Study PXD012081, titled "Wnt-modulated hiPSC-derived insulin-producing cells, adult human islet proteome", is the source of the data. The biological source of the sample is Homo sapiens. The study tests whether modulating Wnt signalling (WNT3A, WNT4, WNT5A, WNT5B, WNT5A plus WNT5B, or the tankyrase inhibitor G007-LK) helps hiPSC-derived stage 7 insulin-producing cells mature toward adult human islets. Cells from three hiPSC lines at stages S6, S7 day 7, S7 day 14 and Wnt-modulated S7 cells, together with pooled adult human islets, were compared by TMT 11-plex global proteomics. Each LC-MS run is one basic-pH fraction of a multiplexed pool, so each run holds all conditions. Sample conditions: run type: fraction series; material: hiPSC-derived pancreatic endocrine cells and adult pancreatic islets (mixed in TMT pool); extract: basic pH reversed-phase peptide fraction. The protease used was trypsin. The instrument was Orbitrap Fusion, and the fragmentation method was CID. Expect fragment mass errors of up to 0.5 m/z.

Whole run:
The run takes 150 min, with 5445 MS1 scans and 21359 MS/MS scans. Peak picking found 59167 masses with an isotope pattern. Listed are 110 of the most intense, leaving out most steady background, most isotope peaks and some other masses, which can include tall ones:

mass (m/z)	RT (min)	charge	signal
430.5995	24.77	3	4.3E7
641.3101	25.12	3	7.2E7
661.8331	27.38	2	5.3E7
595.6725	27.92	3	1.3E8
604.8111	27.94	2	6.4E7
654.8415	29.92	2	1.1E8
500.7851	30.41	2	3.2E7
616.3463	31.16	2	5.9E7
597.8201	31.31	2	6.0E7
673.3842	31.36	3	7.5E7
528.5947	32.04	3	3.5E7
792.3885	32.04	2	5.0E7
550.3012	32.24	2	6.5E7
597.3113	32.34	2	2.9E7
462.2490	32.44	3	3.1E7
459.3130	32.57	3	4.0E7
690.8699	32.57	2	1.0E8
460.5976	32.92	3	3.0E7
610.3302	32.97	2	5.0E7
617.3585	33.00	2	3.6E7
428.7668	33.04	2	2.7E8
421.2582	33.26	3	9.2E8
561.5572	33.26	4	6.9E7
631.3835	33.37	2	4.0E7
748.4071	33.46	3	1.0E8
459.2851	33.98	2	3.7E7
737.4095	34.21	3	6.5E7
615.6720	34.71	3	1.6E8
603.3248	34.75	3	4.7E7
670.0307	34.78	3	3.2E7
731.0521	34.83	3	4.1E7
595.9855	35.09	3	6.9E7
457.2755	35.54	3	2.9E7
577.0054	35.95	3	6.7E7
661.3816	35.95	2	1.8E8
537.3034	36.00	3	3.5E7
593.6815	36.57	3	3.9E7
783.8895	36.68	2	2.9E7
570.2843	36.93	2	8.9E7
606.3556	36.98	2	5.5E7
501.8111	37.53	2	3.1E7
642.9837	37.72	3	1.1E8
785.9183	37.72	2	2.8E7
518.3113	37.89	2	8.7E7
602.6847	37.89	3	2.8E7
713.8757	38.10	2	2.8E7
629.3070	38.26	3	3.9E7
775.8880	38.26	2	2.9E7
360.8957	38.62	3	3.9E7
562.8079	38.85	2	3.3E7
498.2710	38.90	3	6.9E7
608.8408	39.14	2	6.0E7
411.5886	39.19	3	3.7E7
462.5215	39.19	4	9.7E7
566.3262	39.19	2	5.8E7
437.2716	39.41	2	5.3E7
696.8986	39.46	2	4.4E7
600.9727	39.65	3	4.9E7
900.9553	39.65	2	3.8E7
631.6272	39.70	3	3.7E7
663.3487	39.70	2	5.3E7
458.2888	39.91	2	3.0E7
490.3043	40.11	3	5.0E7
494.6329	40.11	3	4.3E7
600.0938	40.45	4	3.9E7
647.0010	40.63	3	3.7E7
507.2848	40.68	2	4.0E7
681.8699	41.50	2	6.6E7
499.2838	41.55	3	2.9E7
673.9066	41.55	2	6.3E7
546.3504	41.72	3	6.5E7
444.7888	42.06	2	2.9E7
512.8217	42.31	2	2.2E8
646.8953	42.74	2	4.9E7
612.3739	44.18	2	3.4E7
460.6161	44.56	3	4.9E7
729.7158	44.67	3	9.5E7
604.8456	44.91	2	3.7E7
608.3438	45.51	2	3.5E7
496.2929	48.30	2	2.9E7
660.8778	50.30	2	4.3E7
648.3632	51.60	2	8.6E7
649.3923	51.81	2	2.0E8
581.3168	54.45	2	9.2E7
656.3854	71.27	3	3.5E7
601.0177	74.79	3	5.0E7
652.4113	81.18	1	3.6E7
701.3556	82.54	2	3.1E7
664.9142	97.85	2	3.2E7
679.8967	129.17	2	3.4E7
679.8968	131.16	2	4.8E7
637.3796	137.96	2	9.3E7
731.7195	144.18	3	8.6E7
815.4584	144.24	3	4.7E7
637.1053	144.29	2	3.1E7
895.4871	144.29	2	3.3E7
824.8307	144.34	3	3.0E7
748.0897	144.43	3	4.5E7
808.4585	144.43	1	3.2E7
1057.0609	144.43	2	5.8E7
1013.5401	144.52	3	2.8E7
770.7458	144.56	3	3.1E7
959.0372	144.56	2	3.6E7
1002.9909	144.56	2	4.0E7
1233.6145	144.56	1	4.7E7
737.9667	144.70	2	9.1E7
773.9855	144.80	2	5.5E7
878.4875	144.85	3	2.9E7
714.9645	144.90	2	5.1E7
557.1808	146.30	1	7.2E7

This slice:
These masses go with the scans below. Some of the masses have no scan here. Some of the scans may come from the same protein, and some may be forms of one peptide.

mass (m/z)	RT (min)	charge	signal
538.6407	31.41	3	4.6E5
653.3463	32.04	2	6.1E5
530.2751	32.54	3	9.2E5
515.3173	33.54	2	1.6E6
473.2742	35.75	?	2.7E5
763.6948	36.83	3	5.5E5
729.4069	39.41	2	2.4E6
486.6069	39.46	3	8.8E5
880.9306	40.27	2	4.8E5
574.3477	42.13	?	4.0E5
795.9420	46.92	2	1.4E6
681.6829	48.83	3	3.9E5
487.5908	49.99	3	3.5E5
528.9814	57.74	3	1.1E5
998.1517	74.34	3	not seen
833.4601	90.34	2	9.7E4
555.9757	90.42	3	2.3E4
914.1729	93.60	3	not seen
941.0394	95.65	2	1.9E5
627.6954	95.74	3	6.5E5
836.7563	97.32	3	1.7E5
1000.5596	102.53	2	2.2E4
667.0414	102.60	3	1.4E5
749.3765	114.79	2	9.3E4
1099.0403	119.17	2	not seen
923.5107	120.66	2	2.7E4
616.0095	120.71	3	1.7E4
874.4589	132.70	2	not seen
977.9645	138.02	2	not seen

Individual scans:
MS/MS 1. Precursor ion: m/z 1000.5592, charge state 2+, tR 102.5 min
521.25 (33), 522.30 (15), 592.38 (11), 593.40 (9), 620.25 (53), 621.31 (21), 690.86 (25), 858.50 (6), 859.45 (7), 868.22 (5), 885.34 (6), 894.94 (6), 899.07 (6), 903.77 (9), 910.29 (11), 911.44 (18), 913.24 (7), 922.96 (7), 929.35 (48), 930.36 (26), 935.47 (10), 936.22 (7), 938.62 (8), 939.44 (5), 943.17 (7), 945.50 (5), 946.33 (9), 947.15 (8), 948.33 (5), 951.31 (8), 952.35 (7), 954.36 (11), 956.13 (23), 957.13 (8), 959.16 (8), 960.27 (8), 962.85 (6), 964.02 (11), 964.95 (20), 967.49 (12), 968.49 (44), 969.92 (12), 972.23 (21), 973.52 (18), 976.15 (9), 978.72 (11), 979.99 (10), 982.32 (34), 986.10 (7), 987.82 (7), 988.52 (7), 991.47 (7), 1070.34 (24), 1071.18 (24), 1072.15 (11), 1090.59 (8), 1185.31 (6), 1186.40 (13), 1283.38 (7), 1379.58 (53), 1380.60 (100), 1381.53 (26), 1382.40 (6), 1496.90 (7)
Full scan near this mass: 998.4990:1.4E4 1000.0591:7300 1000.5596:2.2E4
Peptide call: (+229.16)-YQVPPDC(+57.02)PPLVQK(+229.16) via the M+1 peak
Probability: 0.95
Alternative assignments: nothing close
Interpreted peaks:
521.25 33 b2
522.30 15 b2 isotope
592.38 11 a3
593.40 9 none
620.25 53 b3
621.31 21 b3 isotope
690.86 25 none
858.50 6 none
859.45 7 none
868.22 5 none
885.34 6 none
894.94 6 none
899.07 6 none
903.77 9 none
910.29 11 none
911.44 18 b6-H2O
913.24 7 none
922.96 7 none
929.35 48 b6
930.36 26 b6 isotope
935.47 10 none
936.22 7 none
938.62 8 none
939.44 5 none
943.17 7 none
945.50 5 none
946.33 9 none
947.15 8 none
948.33 5 none
951.31 8 none
952.35 7 none
954.36 11 none
956.13 23 none
957.13 8 none
959.16 8 none
960.27 8 none
962.85 6 none
964.02 11 none
964.95 20 none
967.49 12 none
968.49 44 none
969.92 12 none
972.23 21 none
973.52 18 none
976.15 9 none
978.72 11 none
979.99 10 none
982.32 34 none
986.10 7 none
987.82 7 none
988.52 7 none
991.47 7 none
1070.34 24 y7
1071.18 24 none
1072.15 11 none
1090.59 8 none
1185.31 6 none
1186.40 13 b8
1283.38 7 b9
1379.58 53 y10
1380.60 100 none
1381.53 26 none
1382.40 6 none
1496.90 7 none

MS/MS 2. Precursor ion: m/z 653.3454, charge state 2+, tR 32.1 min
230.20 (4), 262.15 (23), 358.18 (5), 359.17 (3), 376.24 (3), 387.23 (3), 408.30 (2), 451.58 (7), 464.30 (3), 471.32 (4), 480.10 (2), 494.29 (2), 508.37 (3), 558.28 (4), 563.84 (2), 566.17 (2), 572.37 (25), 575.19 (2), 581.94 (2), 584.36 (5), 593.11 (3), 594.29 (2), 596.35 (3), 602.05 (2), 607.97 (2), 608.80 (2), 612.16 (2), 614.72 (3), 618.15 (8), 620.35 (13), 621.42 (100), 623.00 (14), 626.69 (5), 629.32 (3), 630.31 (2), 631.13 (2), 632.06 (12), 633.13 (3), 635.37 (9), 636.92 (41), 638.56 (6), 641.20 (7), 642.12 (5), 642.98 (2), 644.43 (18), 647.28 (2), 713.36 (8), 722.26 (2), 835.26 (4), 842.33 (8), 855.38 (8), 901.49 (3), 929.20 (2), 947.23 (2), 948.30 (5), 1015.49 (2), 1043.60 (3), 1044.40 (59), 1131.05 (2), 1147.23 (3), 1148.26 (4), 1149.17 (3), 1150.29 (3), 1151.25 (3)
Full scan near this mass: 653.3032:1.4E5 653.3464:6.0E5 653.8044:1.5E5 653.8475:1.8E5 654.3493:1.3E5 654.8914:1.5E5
Peptide call: (+229.16)-QILEESDSR
Probability: 0.99
Alternative assignments: nothing close
Interpreted peaks:
230.20 4 none
262.15 23 y2
358.18 5 b1
359.17 3 none
376.24 3 none
387.23 3 none
408.30 2 none
451.58 7 none
464.30 3 y4
471.32 4 b2
480.10 2 none
494.29 2 none
508.37 3 none
558.28 4 none
563.84 2 none
566.17 2 none
572.37 25 none
575.19 2 none
581.94 2 none
584.36 5 b3
593.11 3 y5
594.29 2 y5 isotope
596.35 3 none
602.05 2 none
607.97 2 none
608.80 2 none
612.16 2 none
614.72 3 none
618.15 8 none
620.35 13 none
621.42 100 none
623.00 14 none
626.69 5 none
629.32 3 none
630.31 2 none
631.13 2 none
632.06 12 none
633.13 3 none
635.37 9 none
636.92 41 none
638.56 6 none
641.20 7 none
642.12 5 none
642.98 2 none
644.43 18 p-H2O++
647.28 2 none
713.36 8 b4
722.26 2 none
835.26 4 y7
842.33 8 b5
855.38 8 none
901.49 3 a6
929.20 2 none
947.23 2 none
948.30 5 y8
1015.49 2 none
1043.60 3 none
1044.40 59 b7
1131.05 2 none
1147.23 3 none
1148.26 4 none
1149.17 3 none
1150.29 3 none
1151.25 3 none

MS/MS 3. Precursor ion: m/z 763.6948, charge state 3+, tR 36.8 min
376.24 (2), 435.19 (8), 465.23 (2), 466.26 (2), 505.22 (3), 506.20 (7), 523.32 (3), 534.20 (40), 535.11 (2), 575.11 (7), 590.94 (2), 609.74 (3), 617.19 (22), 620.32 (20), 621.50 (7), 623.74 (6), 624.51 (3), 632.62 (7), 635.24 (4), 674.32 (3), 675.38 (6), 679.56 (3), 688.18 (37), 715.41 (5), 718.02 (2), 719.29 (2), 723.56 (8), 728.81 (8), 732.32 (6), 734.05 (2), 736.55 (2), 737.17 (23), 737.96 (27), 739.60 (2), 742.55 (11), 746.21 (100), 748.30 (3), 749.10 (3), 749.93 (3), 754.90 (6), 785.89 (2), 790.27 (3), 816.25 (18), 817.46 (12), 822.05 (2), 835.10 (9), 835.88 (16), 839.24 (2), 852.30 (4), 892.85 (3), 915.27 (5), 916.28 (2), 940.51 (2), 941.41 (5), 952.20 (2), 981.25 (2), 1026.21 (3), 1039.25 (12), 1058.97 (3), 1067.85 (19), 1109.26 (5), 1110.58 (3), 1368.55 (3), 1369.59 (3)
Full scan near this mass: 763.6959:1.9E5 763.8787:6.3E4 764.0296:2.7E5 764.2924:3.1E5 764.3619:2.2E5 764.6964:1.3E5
Peptide call: (+229.16)-C(+57.02)DTC(+57.02)SQQHQVPVPGGPVGH
Probability: 0.99
Alternative assignments: nothing close
Interpreted peaks:
376.24 2 none
435.19 8 none
465.23 2 none
466.26 2 none
505.22 3 none
506.20 7 none
523.32 3 y6
534.20 40 none
535.11 2 none
575.11 7 none
590.94 2 none
609.74 3 none
617.19 22 none
620.32 20 y7
621.50 7 y7 isotope
623.74 6 b8++
624.51 3 none
632.62 7 none
635.24 4 none
674.32 3 none
675.38 6 none
679.56 3 none
688.18 37 b9++
715.41 5 none
718.02 2 none
719.29 2 y8
723.56 8 none
728.81 8 b10-NH3++ or b10-H2O++
732.32 6 none
734.05 2 none
736.55 2 none
737.17 23 b10++
737.96 27 none
739.60 2 none
742.55 11 none
746.21 100 none
748.30 3 b4-H2O
749.10 3 none
749.93 3 none
754.90 6 none
785.89 2 none
790.27 3 none
816.25 18 y9
817.46 12 none
822.05 2 none
835.10 9 none
835.88 16 b12++
839.24 2 none
852.30 4 none
892.85 3 y17++
915.27 5 none
916.28 2 none
940.51 2 none
941.41 5 none
952.20 2 none
981.25 2 b6
1026.21 3 none
1039.25 12 b17++
1058.97 3 none
1067.85 19 b18++
1109.26 5 none
1110.58 3 none
1368.55 3 none
1369.59 3 none

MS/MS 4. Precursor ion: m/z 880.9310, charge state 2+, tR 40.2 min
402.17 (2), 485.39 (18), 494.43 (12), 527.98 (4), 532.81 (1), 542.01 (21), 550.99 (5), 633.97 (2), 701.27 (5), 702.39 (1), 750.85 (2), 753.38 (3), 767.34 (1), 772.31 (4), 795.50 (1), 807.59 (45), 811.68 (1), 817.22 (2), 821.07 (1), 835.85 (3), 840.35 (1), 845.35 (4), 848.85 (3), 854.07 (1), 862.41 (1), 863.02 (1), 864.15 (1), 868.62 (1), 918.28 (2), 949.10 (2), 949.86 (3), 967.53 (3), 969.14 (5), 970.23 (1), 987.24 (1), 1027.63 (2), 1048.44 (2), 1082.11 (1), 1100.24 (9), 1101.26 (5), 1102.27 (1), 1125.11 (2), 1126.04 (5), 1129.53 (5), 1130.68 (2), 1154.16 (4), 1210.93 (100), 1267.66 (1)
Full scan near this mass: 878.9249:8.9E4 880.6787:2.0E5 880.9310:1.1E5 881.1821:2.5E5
Peptide call: unassigned

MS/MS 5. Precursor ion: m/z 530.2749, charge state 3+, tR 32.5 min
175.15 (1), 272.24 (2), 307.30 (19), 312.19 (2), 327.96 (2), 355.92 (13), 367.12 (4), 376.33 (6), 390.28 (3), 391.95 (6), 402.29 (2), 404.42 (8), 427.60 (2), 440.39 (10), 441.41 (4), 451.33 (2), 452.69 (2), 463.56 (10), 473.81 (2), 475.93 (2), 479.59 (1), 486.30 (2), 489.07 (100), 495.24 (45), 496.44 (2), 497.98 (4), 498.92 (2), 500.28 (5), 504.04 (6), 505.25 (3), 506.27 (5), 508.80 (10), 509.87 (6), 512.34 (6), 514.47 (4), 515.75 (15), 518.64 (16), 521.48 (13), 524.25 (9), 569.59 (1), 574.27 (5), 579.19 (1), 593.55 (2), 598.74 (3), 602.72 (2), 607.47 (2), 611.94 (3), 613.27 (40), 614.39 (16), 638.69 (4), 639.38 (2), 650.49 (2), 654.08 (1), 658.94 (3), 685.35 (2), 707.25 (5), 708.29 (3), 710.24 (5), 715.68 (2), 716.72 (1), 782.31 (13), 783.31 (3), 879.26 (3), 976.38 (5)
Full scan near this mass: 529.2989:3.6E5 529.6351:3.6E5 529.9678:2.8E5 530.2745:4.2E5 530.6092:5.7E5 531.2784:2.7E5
Peptide call: (+229.16)-HMDPPPAPVQDR
Probability: 0.99
Alternative assignments: nothing close
Interpreted peaks:
175.15 1 none
272.24 2 none
307.30 19 b3++
312.19 2 none
327.96 2 none
355.92 13 b4++
367.12 4 b1
376.33 6 none
390.28 3 none
391.95 6 none
402.29 2 none
404.42 8 b5++
427.60 2 none
440.39 10 y8++
441.41 4 none
451.33 2 none
452.69 2 b6++
463.56 10 none
473.81 2 none
475.93 2 none
479.59 1 none
486.30 2 none
489.07 100 y9++
495.24 45 none
496.44 2 none
497.98 4 none
498.92 2 none
500.28 5 none
504.04 6 none
505.25 3 none
506.27 5 none
508.80 10 none
509.87 6 none
512.34 6 none
514.47 4 none
515.75 15 none
518.64 16 none
521.48 13 none
524.25 9 p-H2O+++
569.59 1 none
574.27 5 none
579.19 1 none
593.55 2 none
598.74 3 none
602.72 2 none
607.47 2 none
611.94 3 y11++
613.27 40 b3
614.39 16 none
638.69 4 none
639.38 2 none
650.49 2 none
654.08 1 none
658.94 3 none
685.35 2 none
707.25 5 none
708.29 3 none
710.24 5 b4
715.68 2 none
716.72 1 none
782.31 13 y7
783.31 3 y7 isotope
879.26 3 y8
976.38 5 y9

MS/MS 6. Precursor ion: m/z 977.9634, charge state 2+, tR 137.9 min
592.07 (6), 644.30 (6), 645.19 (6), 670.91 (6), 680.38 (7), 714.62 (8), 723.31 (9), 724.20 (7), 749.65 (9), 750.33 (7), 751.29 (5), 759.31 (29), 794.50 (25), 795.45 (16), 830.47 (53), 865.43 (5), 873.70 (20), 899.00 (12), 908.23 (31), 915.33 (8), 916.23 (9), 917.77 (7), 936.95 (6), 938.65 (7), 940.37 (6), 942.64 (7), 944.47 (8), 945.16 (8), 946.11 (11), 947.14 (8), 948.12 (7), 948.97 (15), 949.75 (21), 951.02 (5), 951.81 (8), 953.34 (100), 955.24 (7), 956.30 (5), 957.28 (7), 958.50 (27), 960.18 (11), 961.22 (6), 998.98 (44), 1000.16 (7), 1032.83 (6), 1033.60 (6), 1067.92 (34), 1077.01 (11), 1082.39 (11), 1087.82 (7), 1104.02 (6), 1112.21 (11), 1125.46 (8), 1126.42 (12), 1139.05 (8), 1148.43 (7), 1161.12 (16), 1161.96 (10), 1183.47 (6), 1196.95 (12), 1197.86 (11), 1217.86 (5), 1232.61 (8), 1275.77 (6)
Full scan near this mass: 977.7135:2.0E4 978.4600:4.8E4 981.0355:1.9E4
Peptide call: no confident match

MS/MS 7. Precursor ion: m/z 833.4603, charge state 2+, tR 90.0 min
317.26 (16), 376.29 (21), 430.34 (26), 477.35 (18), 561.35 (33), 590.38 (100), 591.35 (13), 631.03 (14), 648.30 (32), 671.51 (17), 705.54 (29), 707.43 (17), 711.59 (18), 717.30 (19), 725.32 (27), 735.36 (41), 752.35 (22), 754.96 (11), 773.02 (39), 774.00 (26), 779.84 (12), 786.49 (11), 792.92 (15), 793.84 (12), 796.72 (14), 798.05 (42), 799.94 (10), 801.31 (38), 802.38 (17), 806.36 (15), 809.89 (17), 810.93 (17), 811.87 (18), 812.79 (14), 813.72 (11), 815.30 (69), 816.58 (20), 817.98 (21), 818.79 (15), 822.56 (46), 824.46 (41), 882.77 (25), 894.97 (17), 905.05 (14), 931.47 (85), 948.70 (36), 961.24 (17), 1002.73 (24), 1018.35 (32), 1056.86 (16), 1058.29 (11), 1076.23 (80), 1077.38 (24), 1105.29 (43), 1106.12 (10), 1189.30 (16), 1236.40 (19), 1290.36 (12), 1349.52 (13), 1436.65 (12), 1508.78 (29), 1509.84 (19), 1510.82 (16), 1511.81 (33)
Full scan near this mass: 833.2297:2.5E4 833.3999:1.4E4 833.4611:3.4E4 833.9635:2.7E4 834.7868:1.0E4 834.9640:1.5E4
Peptide call: (+229.16)-SLMSSPEDLTK(+229.16)
Probability: 0.99
Alternative assignments: nothing close
Interpreted peaks:
317.26 16 b1
376.29 21 y1
430.34 26 b2
477.35 18 y2
561.35 33 b3
590.38 100 y3
591.35 13 y3 isotope
631.03 14 none
648.30 32 b4
671.51 17 none
705.54 29 y4
707.43 17 none
711.59 18 none
717.30 19 b5-H2O
725.32 27 none
735.36 41 b5
752.35 22 none
754.96 11 none
773.02 39 none
774.00 26 none
779.84 12 none
786.49 11 none
792.92 15 none
793.84 12 none
796.72 14 none
798.05 42 none
799.94 10 none
801.31 38 none
802.38 17 none
806.36 15 none
809.89 17 none
810.93 17 none
811.87 18 none
812.79 14 none
813.72 11 none
815.30 69 none
816.58 20 none
817.98 21 none
818.79 15 none
822.56 46 none
824.46 41 p-H2O++
882.77 25 none
894.97 17 none
905.05 14 none
931.47 85 y6
948.70 36 none
961.24 17 none
1002.73 24 none
1018.35 32 y7
1056.86 16 none
1058.29 11 none
1076.23 80 b8
1077.38 24 b8 isotope
1105.29 43 y8
1106.12 10 y8 isotope
1189.30 16 none
1236.40 19 y9
1290.36 12 none
1349.52 13 y10
1436.65 12 none
1508.78 29 none
1509.84 19 none
1510.82 16 none
1511.81 33 none

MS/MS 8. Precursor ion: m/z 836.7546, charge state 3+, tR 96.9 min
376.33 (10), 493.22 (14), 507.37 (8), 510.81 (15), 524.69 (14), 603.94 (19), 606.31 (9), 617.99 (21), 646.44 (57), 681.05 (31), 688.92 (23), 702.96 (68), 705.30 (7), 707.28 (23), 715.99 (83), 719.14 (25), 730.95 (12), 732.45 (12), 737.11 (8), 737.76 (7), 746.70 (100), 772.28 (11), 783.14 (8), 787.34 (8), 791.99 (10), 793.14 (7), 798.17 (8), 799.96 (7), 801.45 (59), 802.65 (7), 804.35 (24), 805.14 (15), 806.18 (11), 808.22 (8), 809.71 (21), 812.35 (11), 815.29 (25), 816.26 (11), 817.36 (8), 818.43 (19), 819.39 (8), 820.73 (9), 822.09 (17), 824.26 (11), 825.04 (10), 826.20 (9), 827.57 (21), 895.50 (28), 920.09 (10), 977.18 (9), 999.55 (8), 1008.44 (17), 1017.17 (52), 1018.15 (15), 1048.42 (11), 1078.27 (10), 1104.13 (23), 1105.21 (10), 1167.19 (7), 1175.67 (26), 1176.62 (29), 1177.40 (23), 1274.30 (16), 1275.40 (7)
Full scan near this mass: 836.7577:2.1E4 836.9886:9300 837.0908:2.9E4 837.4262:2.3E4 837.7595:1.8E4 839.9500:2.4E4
Peptide call: (+229.16)-C(+57.02)K(+229.16)PGFWGLSPSNPEGC(+57.02)TR
Probability: 0.99
Alternative assignments: nothing close
Interpreted peaks:
376.33 10 none
493.22 14 none
507.37 8 none
510.81 15 none
524.69 14 b5++
603.94 19 y5-H2O
606.31 9 none
617.99 21 none
646.44 57 b7++
681.05 31 none
688.92 23 none
702.96 68 b8++
705.30 7 none
707.28 23 none
715.99 83 none
719.14 25 y6
730.95 12 y13++
732.45 12 none
737.11 8 b9-H2O++
737.76 7 none
746.70 100 b9++
772.28 11 none
783.14 8 none
787.34 8 none
791.99 10 none
793.14 7 none
798.17 8 none
799.96 7 none
801.45 59 none
802.65 7 none
804.35 24 y14++
805.14 15 none
806.18 11 none
808.22 8 none
809.71 21 none
812.35 11 none
815.29 25 none
816.26 11 none
817.36 8 none
818.43 19 none
819.39 8 none
820.73 9 none
822.09 17 none
824.26 11 none
825.04 10 none
826.20 9 none
827.57 21 none
895.50 28 b12++
920.09 10 y8
977.18 9 none
999.55 8 none
1008.44 17 b14++
1017.17 52 y9
1018.15 15 y9 isotope
1048.42 11 b5
1078.27 10 none
1104.13 23 y10
1105.21 10 y10 isotope
1167.19 7 b17++
1175.67 26 none
1176.62 29 none
1177.40 23 none
1274.30 16 y12
1275.40 7 y12 isotope

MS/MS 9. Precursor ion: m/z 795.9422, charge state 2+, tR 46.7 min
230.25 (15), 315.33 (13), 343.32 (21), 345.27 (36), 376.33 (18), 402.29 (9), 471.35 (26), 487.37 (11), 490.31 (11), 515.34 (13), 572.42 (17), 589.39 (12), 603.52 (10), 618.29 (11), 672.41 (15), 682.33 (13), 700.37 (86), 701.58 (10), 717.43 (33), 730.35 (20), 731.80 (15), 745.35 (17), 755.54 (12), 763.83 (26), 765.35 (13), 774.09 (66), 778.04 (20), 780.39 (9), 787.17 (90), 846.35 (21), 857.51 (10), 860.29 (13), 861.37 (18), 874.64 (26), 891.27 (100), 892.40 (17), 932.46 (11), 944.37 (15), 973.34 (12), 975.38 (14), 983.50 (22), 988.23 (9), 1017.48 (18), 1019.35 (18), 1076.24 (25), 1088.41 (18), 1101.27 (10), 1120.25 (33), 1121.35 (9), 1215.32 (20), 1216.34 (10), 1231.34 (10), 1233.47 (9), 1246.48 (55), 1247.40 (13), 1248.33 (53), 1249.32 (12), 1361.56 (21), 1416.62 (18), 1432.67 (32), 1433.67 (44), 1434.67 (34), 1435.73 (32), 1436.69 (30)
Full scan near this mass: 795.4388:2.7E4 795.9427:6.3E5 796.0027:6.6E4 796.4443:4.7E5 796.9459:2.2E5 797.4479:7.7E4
Peptide call: (+229.16)-IQTQPGYANTLR
Probability: 0.99
Alternative assignments: nothing close
Interpreted peaks:
230.25 15 none
315.33 13 a1
343.32 21 b1
345.27 36 none
376.33 18 none
402.29 9 none
471.35 26 b2
487.37 11 none
490.31 11 none
515.34 13 none
572.42 17 b3
589.39 12 none
603.52 10 none
618.29 11 none
672.41 15 a4
682.33 13 b4-H2O
700.37 86 b4
701.58 10 none
717.43 33 none
730.35 20 none
731.80 15 none
745.35 17 none
755.54 12 none
763.83 26 none
765.35 13 none
774.09 66 none
778.04 20 none
780.39 9 b5-NH3
787.17 90 p-H2O++
846.35 21 none
857.51 10 none
860.29 13 none
861.37 18 none
874.64 26 none
891.27 100 y8
892.40 17 y8 isotope
932.46 11 none
944.37 15 none
973.34 12 none
975.38 14 none
983.50 22 none
988.23 9 none
1017.48 18 b7
1019.35 18 y9
1076.24 25 none
1088.41 18 b8
1101.27 10 none
1120.25 33 y10
1121.35 9 y10 isotope
1215.32 20 none
1216.34 10 none
1231.34 10 none
1233.47 9 none
1246.48 55 none
1247.40 13 none
1248.33 53 y11
1249.32 12 y11 isotope
1361.56 21 none
1416.62 18 b11
1432.67 32 none
1433.67 44 none
1434.67 34 none
1435.73 32 none
1436.69 30 none

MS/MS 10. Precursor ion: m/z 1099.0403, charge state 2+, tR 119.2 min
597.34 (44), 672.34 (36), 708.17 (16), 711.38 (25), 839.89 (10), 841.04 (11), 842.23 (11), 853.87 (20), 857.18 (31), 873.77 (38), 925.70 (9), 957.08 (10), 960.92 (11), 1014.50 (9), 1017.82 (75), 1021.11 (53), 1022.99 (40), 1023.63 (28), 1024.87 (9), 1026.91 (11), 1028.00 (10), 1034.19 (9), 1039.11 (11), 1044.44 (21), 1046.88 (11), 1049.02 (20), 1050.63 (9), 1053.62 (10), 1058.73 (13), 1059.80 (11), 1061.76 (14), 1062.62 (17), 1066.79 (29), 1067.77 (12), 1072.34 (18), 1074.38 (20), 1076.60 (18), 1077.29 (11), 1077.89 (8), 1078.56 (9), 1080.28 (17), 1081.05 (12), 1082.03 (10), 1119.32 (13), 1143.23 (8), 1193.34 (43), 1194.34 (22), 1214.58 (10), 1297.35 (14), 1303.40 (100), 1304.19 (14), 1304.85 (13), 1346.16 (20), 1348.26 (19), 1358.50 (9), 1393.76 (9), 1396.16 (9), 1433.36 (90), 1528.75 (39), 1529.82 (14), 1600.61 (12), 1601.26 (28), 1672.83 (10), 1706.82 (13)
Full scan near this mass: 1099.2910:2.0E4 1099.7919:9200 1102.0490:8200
Peptide call: unassigned

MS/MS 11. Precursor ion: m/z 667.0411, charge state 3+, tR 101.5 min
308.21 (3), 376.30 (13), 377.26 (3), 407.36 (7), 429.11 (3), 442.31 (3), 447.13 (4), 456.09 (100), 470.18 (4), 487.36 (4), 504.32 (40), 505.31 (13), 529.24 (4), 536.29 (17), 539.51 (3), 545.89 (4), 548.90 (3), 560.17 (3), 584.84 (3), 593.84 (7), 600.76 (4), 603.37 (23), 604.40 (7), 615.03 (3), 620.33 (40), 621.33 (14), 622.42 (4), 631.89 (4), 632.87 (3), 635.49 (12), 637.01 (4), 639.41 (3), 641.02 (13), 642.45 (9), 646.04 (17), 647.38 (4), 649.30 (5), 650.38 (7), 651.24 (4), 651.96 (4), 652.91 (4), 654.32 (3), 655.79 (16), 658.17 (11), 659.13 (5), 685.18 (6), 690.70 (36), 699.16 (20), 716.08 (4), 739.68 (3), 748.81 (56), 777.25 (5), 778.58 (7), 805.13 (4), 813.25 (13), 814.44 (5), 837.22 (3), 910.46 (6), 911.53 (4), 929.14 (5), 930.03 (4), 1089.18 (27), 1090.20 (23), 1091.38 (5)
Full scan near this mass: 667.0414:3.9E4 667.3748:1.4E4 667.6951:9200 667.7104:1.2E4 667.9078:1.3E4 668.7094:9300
Peptide call: (+229.16)-YQVPPDC(+57.02)PPLVQK(+229.16)
Probability: 0.99
Alternative assignments: nothing close
Interpreted peaks:
308.21 3 none
376.30 13 y1
377.26 3 y1 isotope
407.36 7 none
429.11 3 none
442.31 3 none
447.13 4 none
456.09 100 y6++
470.18 4 none
487.36 4 none
504.32 40 y2
505.31 13 y2 isotope
529.24 4 none
536.29 17 y7++ or b7-H2O++
539.51 3 none
545.89 4 none
548.90 3 none
560.17 3 none
584.84 3 none
593.84 7 none
600.76 4 none
603.37 23 y3
604.40 7 y3 isotope
615.03 3 none
620.33 40 b3
621.33 14 b3 isotope
622.42 4 none
631.89 4 none
632.87 3 none
635.49 12 none
637.01 4 none
639.41 3 none
641.02 13 none
642.45 9 b9++
646.04 17 none
647.38 4 none
649.30 5 none
650.38 7 none
651.24 4 none
651.96 4 none
652.91 4 none
654.32 3 none
655.79 16 none
658.17 11 none
659.13 5 none
685.18 6 none
690.70 36 y10++
699.16 20 b10++
716.08 4 none
739.68 3 none
748.81 56 b11++
777.25 5 none
778.58 7 none
805.13 4 none
813.25 13 none
814.44 5 none
837.22 3 none
910.46 6 none
911.53 4 none
929.14 5 none
930.03 4 none
1089.18 27 none
1090.20 23 none
1091.38 5 none

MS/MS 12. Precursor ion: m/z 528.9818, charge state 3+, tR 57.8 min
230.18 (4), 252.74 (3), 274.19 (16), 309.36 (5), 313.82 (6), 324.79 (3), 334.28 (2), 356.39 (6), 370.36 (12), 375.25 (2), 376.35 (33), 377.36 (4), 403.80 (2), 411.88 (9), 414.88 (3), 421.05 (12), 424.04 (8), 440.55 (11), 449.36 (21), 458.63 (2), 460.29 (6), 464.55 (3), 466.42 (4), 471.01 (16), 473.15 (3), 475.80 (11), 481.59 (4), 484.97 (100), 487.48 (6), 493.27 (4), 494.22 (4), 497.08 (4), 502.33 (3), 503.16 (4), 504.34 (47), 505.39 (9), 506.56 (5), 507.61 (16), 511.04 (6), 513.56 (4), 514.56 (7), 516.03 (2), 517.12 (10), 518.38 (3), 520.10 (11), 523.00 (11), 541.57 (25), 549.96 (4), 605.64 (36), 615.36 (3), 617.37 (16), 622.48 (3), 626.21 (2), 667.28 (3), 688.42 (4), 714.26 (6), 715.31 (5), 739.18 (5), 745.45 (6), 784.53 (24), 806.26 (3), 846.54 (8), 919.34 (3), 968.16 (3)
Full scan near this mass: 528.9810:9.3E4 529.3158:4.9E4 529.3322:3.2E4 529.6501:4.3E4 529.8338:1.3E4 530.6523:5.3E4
Peptide call: (+229.16)-VHC(+57.02)ITGALQK(+229.16)
Probability: 0.99
Alternative assignments: nothing close
Interpreted peaks:
230.18 4 none
252.74 3 none
274.19 16 none
309.36 5 none
313.82 6 none
324.79 3 none
334.28 2 none
356.39 6 none
370.36 12 b4++
375.25 2 none
376.35 33 y1
377.36 4 y1 isotope
403.80 2 none
411.88 9 b5-H2O++
414.88 3 none
421.05 12 b5++
424.04 8 none
440.55 11 b6-H2O++
449.36 21 b6++
458.63 2 none
460.29 6 none
464.55 3 none
466.42 4 b2
471.01 16 none
473.15 3 none
475.80 11 b7-H2O++
481.59 4 none
484.97 100 b7++
487.48 6 none
493.27 4 none
494.22 4 none
497.08 4 none
502.33 3 none
503.16 4 none
504.34 47 y2
505.39 9 y2 isotope
506.56 5 none
507.61 16 none
511.04 6 none
513.56 4 none
514.56 7 none
516.03 2 none
517.12 10 none
518.38 3 none
520.10 11 none
523.00 11 p-H2O+++
541.57 25 b8++
549.96 4 none
605.64 36 b9++
615.36 3 none
617.37 16 y3
622.48 3 none
626.21 2 b3
667.28 3 none
688.42 4 y4
714.26 6 none
715.31 5 none
739.18 5 none
745.45 6 y5
784.53 24 none
806.26 3 none
846.54 8 y6
919.34 3 none
968.16 3 none

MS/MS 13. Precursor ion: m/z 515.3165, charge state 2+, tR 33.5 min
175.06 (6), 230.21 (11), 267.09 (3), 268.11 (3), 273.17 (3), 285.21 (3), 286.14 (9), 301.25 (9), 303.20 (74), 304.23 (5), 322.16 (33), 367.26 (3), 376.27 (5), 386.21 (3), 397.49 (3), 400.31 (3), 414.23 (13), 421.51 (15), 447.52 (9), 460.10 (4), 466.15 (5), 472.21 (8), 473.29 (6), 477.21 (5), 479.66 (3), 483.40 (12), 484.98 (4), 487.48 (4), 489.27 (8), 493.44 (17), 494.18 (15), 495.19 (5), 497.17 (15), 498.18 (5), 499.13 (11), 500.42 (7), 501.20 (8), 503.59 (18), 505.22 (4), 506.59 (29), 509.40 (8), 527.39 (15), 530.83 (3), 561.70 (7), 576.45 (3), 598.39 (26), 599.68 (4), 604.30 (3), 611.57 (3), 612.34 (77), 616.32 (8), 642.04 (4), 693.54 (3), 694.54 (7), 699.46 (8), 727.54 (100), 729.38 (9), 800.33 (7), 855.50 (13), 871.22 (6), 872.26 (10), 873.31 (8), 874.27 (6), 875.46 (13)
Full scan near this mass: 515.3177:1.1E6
Peptide call: (+229.16)-ALLAEQR
Probability: 0.99
Alternative assignments: nothing close
Interpreted peaks:
175.06 6 y1
230.21 11 none
267.09 3 none
268.11 3 none
273.17 3 a1
285.21 3 y2-H2O
286.14 9 y2-NH3
301.25 9 b1
303.20 74 y2
304.23 5 none
322.16 33 none
367.26 3 none
376.27 5 none
386.21 3 a2
397.49 3 none
400.31 3 none
414.23 13 b2 or y3-H2O
421.51 15 none
447.52 9 none
460.10 4 none
466.15 5 none
472.21 8 none
473.29 6 none
477.21 5 none
479.66 3 none
483.40 12 none
484.98 4 none
487.48 4 none
489.27 8 none
493.44 17 none
494.18 15 none
495.19 5 none
497.17 15 none
498.18 5 none
499.13 11 none
500.42 7 none
501.20 8 none
503.59 18 none
505.22 4 none
506.59 29 p-H2O++
509.40 8 b3-H2O
527.39 15 b3
530.83 3 none
561.70 7 none
576.45 3 none
598.39 26 b4
599.68 4 none
604.30 3 none
611.57 3 none
612.34 77 none
616.32 8 y5
642.04 4 none
693.54 3 none
694.54 7 none
699.46 8 a5
727.54 100 b5
729.38 9 y6
800.33 7 none
855.50 13 b6
871.22 6 none
872.26 10 none
873.31 8 none
874.27 6 none
875.46 13 none

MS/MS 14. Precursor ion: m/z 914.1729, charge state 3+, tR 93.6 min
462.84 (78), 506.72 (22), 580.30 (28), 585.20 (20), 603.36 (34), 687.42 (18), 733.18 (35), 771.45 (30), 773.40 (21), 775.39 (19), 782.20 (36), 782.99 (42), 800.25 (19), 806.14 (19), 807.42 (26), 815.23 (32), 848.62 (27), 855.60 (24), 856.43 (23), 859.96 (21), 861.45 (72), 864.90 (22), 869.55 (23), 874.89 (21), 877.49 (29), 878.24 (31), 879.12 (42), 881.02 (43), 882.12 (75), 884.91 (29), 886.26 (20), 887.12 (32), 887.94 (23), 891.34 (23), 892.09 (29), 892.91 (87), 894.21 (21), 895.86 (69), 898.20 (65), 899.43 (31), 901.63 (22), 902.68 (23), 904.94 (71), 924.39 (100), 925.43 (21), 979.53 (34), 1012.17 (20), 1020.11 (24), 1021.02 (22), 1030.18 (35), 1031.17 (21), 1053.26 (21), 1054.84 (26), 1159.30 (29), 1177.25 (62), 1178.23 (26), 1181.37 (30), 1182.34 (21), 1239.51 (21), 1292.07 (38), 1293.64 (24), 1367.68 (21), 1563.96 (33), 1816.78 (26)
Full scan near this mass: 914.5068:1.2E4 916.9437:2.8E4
Peptide call: (+229.16)-AQSSPASATFPVSVQEPPTK(+229.16)PR
Probability: 0.90
Alternative assignments: nothing close
Interpreted peaks:
462.84 78 y6++
506.72 22 none
580.30 28 none
585.20 20 b4-H2O
603.36 34 b4
687.42 18 b12++
733.18 35 none
771.45 30 none
773.40 21 y12-H2O++
775.39 19 none
782.20 36 y12++
782.99 42 none
800.25 19 none
806.14 19 none
807.42 26 none
815.23 32 none
848.62 27 none
855.60 24 none
856.43 23 none
859.96 21 none
861.45 72 none
864.90 22 none
869.55 23 none
874.89 21 none
877.49 29 none
878.24 31 none
879.12 42 none
881.02 43 none
882.12 75 none
884.91 29 none
886.26 20 none
887.12 32 none
887.94 23 none
891.34 23 none
892.09 29 none
892.91 87 none
894.21 21 none
895.86 69 none
898.20 65 none
899.43 31 none
901.63 22 none
902.68 23 none
904.94 71 none
924.39 100 y6
925.43 21 y6 isotope
979.53 34 none
1012.17 20 none
1020.11 24 none
1021.02 22 none
1030.18 35 b9
1031.17 21 b9 isotope
1053.26 21 y7
1054.84 26 none
1159.30 29 b10-H2O
1177.25 62 b10
1178.23 26 b10 isotope
1181.37 30 y8
1182.34 21 y8 isotope
1239.51 21 none
1292.07 38 none
1293.64 24 none
1367.68 21 y10
1563.96 33 y12
1816.78 26 b16

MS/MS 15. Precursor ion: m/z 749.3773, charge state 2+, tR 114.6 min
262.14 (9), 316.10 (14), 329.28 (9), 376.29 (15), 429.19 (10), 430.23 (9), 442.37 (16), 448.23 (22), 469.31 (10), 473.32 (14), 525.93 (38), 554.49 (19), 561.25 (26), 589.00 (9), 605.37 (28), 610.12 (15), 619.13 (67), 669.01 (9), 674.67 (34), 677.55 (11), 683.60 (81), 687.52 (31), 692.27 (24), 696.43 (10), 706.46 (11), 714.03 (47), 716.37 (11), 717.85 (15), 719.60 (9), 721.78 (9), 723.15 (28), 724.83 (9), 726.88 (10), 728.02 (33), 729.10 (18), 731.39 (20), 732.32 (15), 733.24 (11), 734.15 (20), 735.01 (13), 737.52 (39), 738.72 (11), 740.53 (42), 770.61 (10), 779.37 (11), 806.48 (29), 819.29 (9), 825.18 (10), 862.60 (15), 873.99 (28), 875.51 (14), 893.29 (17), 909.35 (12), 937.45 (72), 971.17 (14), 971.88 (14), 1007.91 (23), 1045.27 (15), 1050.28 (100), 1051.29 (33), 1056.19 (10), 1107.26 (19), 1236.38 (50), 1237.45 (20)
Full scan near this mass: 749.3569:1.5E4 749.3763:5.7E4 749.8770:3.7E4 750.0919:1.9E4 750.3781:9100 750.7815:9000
Peptide call: (+229.16)-VLYSNMLGEEN
Probability: 0.99
Alternative assignments: nothing close
Interpreted peaks:
262.14 9 y2
316.10 14 none
329.28 9 b1
376.29 15 none
429.19 10 none
430.23 9 none
442.37 16 b2
448.23 22 y4
469.31 10 none
473.32 14 none
525.93 38 none
554.49 19 none
561.25 26 y5
589.00 9 none
605.37 28 b3
610.12 15 none
619.13 67 none
669.01 9 none
674.67 34 none
677.55 11 none
683.60 81 none
687.52 31 none
692.27 24 y6 or b4
696.43 10 none
706.46 11 none
714.03 47 none
716.37 11 none
717.85 15 none
719.60 9 none
721.78 9 none
723.15 28 none
724.83 9 none
726.88 10 none
728.02 33 none
729.10 18 none
731.39 20 none
732.32 15 none
733.24 11 none
734.15 20 none
735.01 13 none
737.52 39 none
738.72 11 none
740.53 42 p-H2O++
770.61 10 none
779.37 11 none
806.48 29 b5 or y7
819.29 9 none
825.18 10 none
862.60 15 none
873.99 28 none
875.51 14 none
893.29 17 y8
909.35 12 none
937.45 72 b6
971.17 14 none
971.88 14 none
1007.91 23 none
1045.27 15 none
1050.28 100 none
1051.29 33 none
1056.19 10 none
1107.26 19 none
1236.38 50 b9
1237.45 20 b9 isotope

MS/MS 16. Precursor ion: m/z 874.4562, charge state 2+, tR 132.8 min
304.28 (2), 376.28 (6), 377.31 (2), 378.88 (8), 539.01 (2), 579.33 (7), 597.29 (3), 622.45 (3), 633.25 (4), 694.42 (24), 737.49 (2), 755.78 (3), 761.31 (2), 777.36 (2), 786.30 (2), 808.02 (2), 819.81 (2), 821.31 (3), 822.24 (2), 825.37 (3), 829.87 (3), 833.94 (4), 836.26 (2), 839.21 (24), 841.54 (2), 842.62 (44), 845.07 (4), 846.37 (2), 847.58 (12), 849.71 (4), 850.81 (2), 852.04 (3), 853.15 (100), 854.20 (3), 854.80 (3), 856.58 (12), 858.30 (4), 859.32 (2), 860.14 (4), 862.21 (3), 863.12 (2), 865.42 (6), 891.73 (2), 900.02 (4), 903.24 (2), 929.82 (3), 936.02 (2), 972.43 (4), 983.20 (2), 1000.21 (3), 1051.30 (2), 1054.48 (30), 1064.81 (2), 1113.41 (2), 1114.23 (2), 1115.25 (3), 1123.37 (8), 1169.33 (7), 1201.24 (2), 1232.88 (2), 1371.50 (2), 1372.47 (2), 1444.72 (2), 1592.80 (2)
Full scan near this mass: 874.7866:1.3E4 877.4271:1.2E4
Peptide call: (+229.16)-FSDN(+0.98)GFLMTEK(+229.16)
Probability: 0.95
Alternative assignments: nothing close
Interpreted peaks:
304.28 2 none
376.28 6 y1
377.31 2 none
378.88 8 none
539.01 2 none
579.33 7 b3
597.29 3 none
622.45 3 none
633.25 4 none
694.42 24 b4
737.49 2 y4
755.78 3 none
761.31 2 none
777.36 2 none
786.30 2 none
808.02 2 none
819.81 2 none
821.31 3 none
822.24 2 none
825.37 3 none
829.87 3 none
833.94 4 none
836.26 2 none
839.21 24 none
841.54 2 none
842.62 44 none
845.07 4 none
846.37 2 none
847.58 12 none
849.71 4 none
850.81 2 none
852.04 3 none
853.15 100 none
854.20 3 none
854.80 3 none
856.58 12 none
858.30 4 none
859.32 2 none
860.14 4 none
862.21 3 none
863.12 2 none
865.42 6 p-H2O++
891.73 2 none
900.02 4 none
903.24 2 none
929.82 3 none
936.02 2 none
972.43 4 none
983.20 2 none
1000.21 3 none
1051.30 2 none
1054.48 30 y7
1064.81 2 none
1113.41 2 none
1114.23 2 none
1115.25 3 none
1123.37 8 none
1169.33 7 none
1201.24 2 none
1232.88 2 none
1371.50 2 none
1372.47 2 b10
1444.72 2 none
1592.80 2 none

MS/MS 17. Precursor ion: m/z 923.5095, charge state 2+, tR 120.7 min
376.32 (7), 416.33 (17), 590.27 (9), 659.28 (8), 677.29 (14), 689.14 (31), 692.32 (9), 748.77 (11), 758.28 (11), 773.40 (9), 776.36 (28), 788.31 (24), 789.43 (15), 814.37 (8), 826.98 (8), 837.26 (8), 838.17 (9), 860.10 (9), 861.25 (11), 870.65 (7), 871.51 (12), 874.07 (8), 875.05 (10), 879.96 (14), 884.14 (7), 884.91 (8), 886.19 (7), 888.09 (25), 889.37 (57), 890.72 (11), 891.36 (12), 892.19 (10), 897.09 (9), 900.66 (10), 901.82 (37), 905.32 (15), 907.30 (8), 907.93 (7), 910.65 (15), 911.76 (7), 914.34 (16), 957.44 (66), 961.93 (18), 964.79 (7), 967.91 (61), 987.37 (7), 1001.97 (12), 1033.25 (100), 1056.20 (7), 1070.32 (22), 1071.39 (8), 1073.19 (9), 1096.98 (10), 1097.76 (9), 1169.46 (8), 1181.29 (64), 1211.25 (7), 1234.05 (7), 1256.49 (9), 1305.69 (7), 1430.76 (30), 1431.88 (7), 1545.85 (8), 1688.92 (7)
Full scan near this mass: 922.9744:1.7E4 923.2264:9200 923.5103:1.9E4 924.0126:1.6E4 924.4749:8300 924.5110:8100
Peptide call: (+229.16)-ADSSSVLPSPLSISTR
Probability: 0.99
Alternative assignments: nothing close
Interpreted peaks:
376.32 7 none
416.33 17 b2
590.27 9 b4
659.28 8 b5-H2O or y6-NH3
677.29 14 b5
689.14 31 none
692.32 9 none
748.77 11 none
758.28 11 b6-H2O
773.40 9 y7
776.36 28 b6
788.31 24 none
789.43 15 none
814.37 8 none
826.98 8 none
837.26 8 none
838.17 9 none
860.10 9 none
861.25 11 none
870.65 7 none
871.51 12 b7-H2O
874.07 8 none
875.05 10 none
879.96 14 none
884.14 7 none
884.91 8 none
886.19 7 none
888.09 25 none
889.37 57 b7
890.72 11 none
891.36 12 none
892.19 10 none
897.09 9 none
900.66 10 none
901.82 37 none
905.32 15 none
907.30 8 none
907.93 7 none
910.65 15 none
911.76 7 none
914.34 16 p-H2O++
957.44 66 y9
961.93 18 none
964.79 7 none
967.91 61 none
987.37 7 none
1001.97 12 none
1033.25 100 none
1056.20 7 none
1070.32 22 none
1071.39 8 none
1073.19 9 none
1096.98 10 none
1097.76 9 none
1169.46 8 y11
1181.29 64 none
1211.25 7 none
1234.05 7 none
1256.49 9 y12
1305.69 7 none
1430.76 30 y14
1431.88 7 y14 isotope
1545.85 8 y15
1688.92 7 none

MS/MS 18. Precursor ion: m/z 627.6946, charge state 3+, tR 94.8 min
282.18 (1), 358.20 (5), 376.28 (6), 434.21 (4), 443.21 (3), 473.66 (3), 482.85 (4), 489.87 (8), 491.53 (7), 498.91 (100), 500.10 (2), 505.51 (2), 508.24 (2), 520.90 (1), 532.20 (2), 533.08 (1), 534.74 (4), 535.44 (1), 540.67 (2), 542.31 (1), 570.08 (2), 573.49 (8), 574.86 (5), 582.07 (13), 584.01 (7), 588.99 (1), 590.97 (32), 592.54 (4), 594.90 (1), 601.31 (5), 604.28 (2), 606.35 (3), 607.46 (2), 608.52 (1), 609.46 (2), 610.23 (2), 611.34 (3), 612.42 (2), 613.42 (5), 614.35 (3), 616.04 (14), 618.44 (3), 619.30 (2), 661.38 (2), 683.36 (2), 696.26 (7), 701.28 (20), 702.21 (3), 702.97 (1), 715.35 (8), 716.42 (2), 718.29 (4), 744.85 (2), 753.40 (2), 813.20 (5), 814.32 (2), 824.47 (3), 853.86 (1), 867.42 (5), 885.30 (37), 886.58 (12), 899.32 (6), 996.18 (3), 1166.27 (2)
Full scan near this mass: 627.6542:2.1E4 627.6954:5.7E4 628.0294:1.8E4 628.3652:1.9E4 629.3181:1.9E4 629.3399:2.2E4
Peptide call: (+229.16)-SPSLSPSPPSPLEK(+229.16)
Probability: 0.99
Alternative assignments: nothing close
Interpreted peaks:
282.18 1 none
358.20 5 none
376.28 6 y1
434.21 4 none
443.21 3 b7++
473.66 3 none
482.85 4 none
489.87 8 none
491.53 7 none
498.91 100 y7++
500.10 2 none
505.51 2 none
508.24 2 none
520.90 1 none
532.20 2 none
533.08 1 none
534.74 4 none
535.44 1 none
540.67 2 none
542.31 1 none
570.08 2 none
573.49 8 none
574.86 5 none
582.07 13 y9-H2O++ or y9-NH3++
584.01 7 none
588.99 1 none
590.97 32 y9++
592.54 4 none
594.90 1 none
601.31 5 y3-NH3
604.28 2 none
606.35 3 none
607.46 2 none
608.52 1 none
609.46 2 none
610.23 2 none
611.34 3 none
612.42 2 none
613.42 5 none
614.35 3 none
616.04 14 none
618.44 3 y3
619.30 2 none
661.38 2 none
683.36 2 none
696.26 7 none
701.28 20 b5
702.21 3 b5 isotope
702.97 1 none
715.35 8 y4
716.42 2 y4 isotope
718.29 4 none
744.85 2 none
753.40 2 b13++
813.20 5 none
814.32 2 none
824.47 3 none
853.86 1 none
867.42 5 b7-H2O
885.30 37 b7
886.58 12 none
899.32 6 y6
996.18 3 none
1166.27 2 none

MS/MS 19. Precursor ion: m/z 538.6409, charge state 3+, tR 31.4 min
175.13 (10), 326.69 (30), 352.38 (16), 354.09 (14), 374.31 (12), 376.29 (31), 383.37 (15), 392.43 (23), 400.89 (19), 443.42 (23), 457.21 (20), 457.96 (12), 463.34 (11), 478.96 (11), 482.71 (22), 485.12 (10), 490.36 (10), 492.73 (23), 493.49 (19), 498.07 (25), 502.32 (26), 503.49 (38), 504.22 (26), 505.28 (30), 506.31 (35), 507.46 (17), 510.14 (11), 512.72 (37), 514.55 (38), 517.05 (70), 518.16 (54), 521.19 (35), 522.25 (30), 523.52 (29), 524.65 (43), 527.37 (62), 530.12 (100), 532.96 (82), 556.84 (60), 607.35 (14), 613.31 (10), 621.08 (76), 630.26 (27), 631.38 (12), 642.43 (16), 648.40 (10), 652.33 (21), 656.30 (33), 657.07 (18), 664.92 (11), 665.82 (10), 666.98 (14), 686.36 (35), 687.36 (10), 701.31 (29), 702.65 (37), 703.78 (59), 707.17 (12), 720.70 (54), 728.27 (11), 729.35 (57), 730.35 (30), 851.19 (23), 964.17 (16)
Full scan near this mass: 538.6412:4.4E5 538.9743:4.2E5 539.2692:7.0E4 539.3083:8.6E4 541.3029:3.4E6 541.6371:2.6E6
Peptide call: (+229.16)-RYPGPLAQQAQR
Probability: 0.99
Alternative assignments: nothing close
Interpreted peaks:
175.13 10 y1
326.69 30 none
352.38 16 b4++
354.09 14 none
374.31 12 y3
376.29 31 none
383.37 15 none
392.43 23 none
400.89 19 b5++
443.42 23 none
457.21 20 b6++
457.96 12 none
463.34 11 none
478.96 11 none
482.71 22 none
485.12 10 y9++ or y4-NH3
490.36 10 none
492.73 23 b7++
493.49 19 none
498.07 25 none
502.32 26 y4
503.49 38 none
504.22 26 none
505.28 30 none
506.31 35 none
507.46 17 none
510.14 11 none
512.72 37 none
514.55 38 none
517.05 70 none
518.16 54 none
521.19 35 a2
522.25 30 none
523.52 29 none
524.65 43 none
527.37 62 none
530.12 100 none
532.96 82 p-H2O+++
556.84 60 b8++
607.35 14 none
613.31 10 y5-NH3
621.08 76 b9++
630.26 27 y5
631.38 12 y5 isotope
642.43 16 none
648.40 10 none
652.33 21 none
656.30 33 b10++
657.07 18 none
664.92 11 none
665.82 10 none
666.98 14 none
686.36 35 none
687.36 10 none
701.31 29 y6
702.65 37 none
703.78 59 none
707.17 12 none
720.70 54 b11++
728.27 11 none
729.35 57 none
730.35 30 none
851.19 23 none
964.17 16 none

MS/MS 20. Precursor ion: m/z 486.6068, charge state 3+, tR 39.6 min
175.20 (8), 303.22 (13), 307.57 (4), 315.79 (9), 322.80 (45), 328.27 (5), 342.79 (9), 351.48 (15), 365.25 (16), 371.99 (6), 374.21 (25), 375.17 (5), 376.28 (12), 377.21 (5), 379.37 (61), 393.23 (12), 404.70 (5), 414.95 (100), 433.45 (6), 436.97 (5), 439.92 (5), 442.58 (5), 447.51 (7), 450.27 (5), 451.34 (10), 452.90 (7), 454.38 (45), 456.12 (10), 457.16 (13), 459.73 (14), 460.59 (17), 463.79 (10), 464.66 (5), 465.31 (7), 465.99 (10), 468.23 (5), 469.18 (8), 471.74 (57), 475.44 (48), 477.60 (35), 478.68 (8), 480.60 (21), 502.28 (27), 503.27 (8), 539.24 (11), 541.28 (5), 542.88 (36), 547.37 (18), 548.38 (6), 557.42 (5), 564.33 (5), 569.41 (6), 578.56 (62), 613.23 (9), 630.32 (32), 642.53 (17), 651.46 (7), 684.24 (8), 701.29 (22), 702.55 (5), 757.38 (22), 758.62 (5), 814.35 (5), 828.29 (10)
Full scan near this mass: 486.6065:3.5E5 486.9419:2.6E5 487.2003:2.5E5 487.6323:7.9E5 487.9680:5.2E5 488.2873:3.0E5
Compared with scan 19, the neutral mass is about 156.10 Da lighter. Shared peaks include that scan's y1, y3, y4, y5 and y6. Moved by the same mass, divided by the ion's charge: scan 19's b5++ to 322.80 (b4++ here), b6++ to 379.37 (b5++ here), b7++ to 414.95 (b6++ here), b9++ to 542.88 (b8++ here), b10++ to 578.56 (b9++ here).
Peptide call: (+229.16)-YPGPLAQQAQR
Probability: 0.99
Alternative assignments: nothing close
Interpreted peaks:
175.20 8 y1
303.22 13 y2
307.57 4 none
315.79 9 y5++
322.80 45 b4++
328.27 5 none
342.79 9 none
351.48 15 y6++
365.25 16 a1
371.99 6 none
374.21 25 y3
375.17 5 y3 isotope
376.28 12 none
377.21 5 none
379.37 61 b5++
393.23 12 b1
404.70 5 none
414.95 100 b6++
433.45 6 none
436.97 5 none
439.92 5 none
442.58 5 none
447.51 7 none
450.27 5 none
451.34 10 none
452.90 7 none
454.38 45 none
456.12 10 y8++
457.16 13 none
459.73 14 none
460.59 17 none
463.79 10 none
464.66 5 none
465.31 7 none
465.99 10 none
468.23 5 none
469.18 8 none
471.74 57 none
475.44 48 none
477.60 35 none
478.68 8 none
480.60 21 p-H2O+++
502.28 27 y4
503.27 8 y4 isotope
539.24 11 none
541.28 5 none
542.88 36 b8++
547.37 18 b3
548.38 6 b3 isotope
557.42 5 none
564.33 5 none
569.41 6 none
578.56 62 b9++
613.23 9 none
630.32 32 y5
642.53 17 b10++
651.46 7 none
684.24 8 none
701.29 22 y6
702.55 5 none
757.38 22 b5
758.62 5 none
814.35 5 none
828.29 10 none

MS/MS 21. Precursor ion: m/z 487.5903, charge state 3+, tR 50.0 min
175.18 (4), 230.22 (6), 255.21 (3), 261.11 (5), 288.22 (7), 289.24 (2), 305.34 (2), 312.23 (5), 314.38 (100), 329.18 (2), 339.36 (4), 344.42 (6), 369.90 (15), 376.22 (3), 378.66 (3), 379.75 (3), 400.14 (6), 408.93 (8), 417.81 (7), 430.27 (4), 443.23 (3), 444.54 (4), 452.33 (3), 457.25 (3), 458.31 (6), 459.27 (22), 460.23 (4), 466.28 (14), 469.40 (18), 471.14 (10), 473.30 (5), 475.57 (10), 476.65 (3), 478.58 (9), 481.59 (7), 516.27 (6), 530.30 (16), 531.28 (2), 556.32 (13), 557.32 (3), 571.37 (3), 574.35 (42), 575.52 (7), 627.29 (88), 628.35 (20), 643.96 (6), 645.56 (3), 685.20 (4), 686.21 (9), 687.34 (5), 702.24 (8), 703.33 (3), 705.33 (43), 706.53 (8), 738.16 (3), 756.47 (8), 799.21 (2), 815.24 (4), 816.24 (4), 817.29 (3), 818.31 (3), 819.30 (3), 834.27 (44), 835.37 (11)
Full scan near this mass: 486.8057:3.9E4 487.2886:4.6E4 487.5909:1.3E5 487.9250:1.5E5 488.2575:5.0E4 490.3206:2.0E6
Peptide call: (+229.16)-LSGSMEPAFHR
Probability: 0.99
Alternative assignments: nothing close
Interpreted peaks:
175.18 4 y1
230.22 6 none
255.21 3 none
261.11 5 none
288.22 7 none
289.24 2 none
305.34 2 none
312.23 5 y2
314.38 100 y5++
329.18 2 none
339.36 4 none
344.42 6 none
369.90 15 y6-H2O++
376.22 3 none
378.66 3 y6++
379.75 3 none
400.14 6 none
408.93 8 none
417.81 7 none
430.27 4 b2
443.23 3 none
444.54 4 none
452.33 3 none
457.25 3 none
458.31 6 none
459.27 22 y3
460.23 4 y3 isotope
466.28 14 b7++
469.40 18 none
471.14 10 none
473.30 5 none
475.57 10 none
476.65 3 none
478.58 9 none
481.59 7 none
516.27 6 y9++
530.30 16 y4
531.28 2 y4 isotope
556.32 13 b4-H2O
557.32 3 b4-H2O isotope
571.37 3 none
574.35 42 b4
575.52 7 b4 isotope
627.29 88 y5
628.35 20 y5 isotope
643.96 6 b10++
645.56 3 none
685.20 4 none
686.21 9 none
687.34 5 none
702.24 8 none
703.33 3 none
705.33 43 b5
706.53 8 none
738.16 3 none
756.47 8 y6
799.21 2 none
815.24 4 none
816.24 4 none
817.29 3 none
818.31 3 none
819.30 3 none
834.27 44 none
835.37 11 none

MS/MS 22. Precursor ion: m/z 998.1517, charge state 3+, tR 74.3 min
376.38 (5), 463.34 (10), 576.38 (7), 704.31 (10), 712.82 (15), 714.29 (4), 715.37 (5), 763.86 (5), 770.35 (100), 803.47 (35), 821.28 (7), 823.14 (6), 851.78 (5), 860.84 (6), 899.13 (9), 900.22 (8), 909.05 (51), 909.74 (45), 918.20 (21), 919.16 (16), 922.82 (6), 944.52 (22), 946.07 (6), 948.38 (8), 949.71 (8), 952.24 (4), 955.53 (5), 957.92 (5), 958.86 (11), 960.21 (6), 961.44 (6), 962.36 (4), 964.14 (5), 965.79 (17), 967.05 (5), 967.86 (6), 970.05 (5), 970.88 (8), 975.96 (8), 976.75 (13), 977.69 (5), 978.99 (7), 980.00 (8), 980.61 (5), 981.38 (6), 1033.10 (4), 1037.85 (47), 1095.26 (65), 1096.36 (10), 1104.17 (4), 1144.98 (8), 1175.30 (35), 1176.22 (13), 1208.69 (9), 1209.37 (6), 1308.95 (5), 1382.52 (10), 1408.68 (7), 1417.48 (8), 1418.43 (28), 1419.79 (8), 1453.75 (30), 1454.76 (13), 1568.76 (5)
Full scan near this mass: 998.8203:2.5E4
Peptide call: (+229.16)-GQSGTYGC(+57.02)RVEDYDAADDVQLSK(+229.16)
Probability: 0.99
Alternative assignments: nothing close
Interpreted peaks:
376.38 5 y1
463.34 10 y2
576.38 7 y3
704.31 10 y4
712.82 15 b11++
714.29 4 none
715.37 5 none
763.86 5 none
770.35 100 b12++
803.47 35 y5
821.28 7 none
823.14 6 b6
851.78 5 b13++
860.84 6 none
899.13 9 y14++
900.22 8 none
909.05 51 b14++
909.74 45 none
918.20 21 y6
919.16 16 none
922.82 6 none
944.52 22 none
946.07 6 none
948.38 8 none
949.71 8 none
952.24 4 none
955.53 5 none
957.92 5 none
958.86 11 none
960.21 6 none
961.44 6 none
962.36 4 none
964.14 5 none
965.79 17 none
967.05 5 none
967.86 6 y15-H2O++
970.05 5 none
970.88 8 none
975.96 8 none
976.75 13 y15++
977.69 5 none
978.99 7 none
980.00 8 none
980.61 5 b16++
981.38 6 none
1033.10 4 none
1037.85 47 b17++
1095.26 65 b18++
1096.36 10 none
1104.17 4 none
1144.98 8 b19++
1175.30 35 y9
1176.22 13 y9 isotope
1208.69 9 y19-H2O++ or b20++
1209.37 6 none
1308.95 5 b22++
1382.52 10 none
1408.68 7 none
1417.48 8 none
1418.43 28 none
1419.79 8 none
1453.75 30 y11
1454.76 13 y11 isotope
1568.76 5 y12

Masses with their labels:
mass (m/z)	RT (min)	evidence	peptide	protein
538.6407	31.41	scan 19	(+229.16)-RYPGPLAQQAQR	ELAVL2
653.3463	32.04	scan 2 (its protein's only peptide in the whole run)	(+229.16)-QILEESDSR	SLC30A5 (rests on one peptide)
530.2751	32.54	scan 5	(+229.16)-HMDPPPAPVQDR	MAP1B
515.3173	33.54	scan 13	(+229.16)-ALLAEQR	MAP1A
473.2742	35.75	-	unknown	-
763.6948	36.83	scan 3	(+229.16)-C(+57.02)DTC(+57.02)SQQHQVPVPGGPVGH	LAMA5
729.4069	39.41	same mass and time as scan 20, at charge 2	(+229.16)-YPGPLAQQAQR	ELAVL2
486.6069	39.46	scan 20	(+229.16)-YPGPLAQQAQR	ELAVL2
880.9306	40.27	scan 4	unknown	-
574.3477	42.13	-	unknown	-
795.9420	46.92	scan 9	(+229.16)-IQTQPGYANTLR	SLC25A3
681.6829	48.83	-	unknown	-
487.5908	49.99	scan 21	(+229.16)-LSGSMEPAFHR	SEC11C (or a close relative)
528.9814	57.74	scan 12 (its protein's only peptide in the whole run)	(+229.16)-VHC(+57.02)ITGALQK(+229.16)	THADA (rests on one peptide)
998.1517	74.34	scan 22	(+229.16)-GQSGTYGC(+57.02)RVEDYDAADDVQLSK(+229.16)	BCAM
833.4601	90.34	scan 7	(+229.16)-SLMSSPEDLTK(+229.16)	MAP1B
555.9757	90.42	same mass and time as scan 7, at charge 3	(+229.16)-SLMSSPEDLTK(+229.16)	MAP1B
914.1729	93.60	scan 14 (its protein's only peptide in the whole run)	(+229.16)-AQSSPASATFPVSVQEPPTK(+229.16)PR	HDAC4 (rests on one peptide)
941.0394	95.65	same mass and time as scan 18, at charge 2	(+229.16)-SPSLSPSPPSPLEK(+229.16)	MAP1B
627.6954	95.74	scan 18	(+229.16)-SPSLSPSPPSPLEK(+229.16)	MAP1B
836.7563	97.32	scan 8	(+229.16)-C(+57.02)K(+229.16)PGFWGLSPSNPEGC(+57.02)TR	LAMA5
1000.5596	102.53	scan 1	(+229.16)-YQVPPDC(+57.02)PPLVQK(+229.16) via the M+1 peak	MANBA
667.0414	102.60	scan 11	(+229.16)-YQVPPDC(+57.02)PPLVQK(+229.16)	MANBA
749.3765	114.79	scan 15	(+229.16)-VLYSNMLGEEN	SLC25A3
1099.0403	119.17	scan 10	unknown	-
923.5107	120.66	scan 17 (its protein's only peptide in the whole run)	(+229.16)-ADSSSVLPSPLSISTR	TBC1D9 (rests on one peptide)
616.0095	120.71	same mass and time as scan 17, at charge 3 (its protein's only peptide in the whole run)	(+229.16)-ADSSSVLPSPLSISTR	TBC1D9 (rests on one peptide)
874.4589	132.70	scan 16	(+229.16)-FSDN(+0.98)GFLMTEK(+229.16)	MANBA
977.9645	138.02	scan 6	unknown	-

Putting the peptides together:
- Scans 1, 11 and 16: 2 peptides of Beta-mannosidase (MANBA, O00462). These scans cover residues 161-173 and 839-849 of its 879 residues.
- Scans 3 and 8: 2 peptides of Laminin subunit alpha-5 (LAMA5, O15230). These scans cover residues 758-775 and 2142-2160 of its 3695 residues.
- Scans 5, 7 and 18: 3 peptides of Microtubule-associated protein 1B (MAP1B, P46821). These scans cover residues 828-838, 1256-1269 and 2197-2208 of its 2468 residues.
- Scans 9 and 15: 2 peptides of Solute carrier family 25 member 3 (SLC25A3, Q00325). These scans cover residues 146-156 and 190-201 of its 362 residues.
- Scans 19 and 20: 2 peptides of ELAV-like protein 2 (ELAVL2, Q12926). These scans cover residues 225-236 of its 359 residues.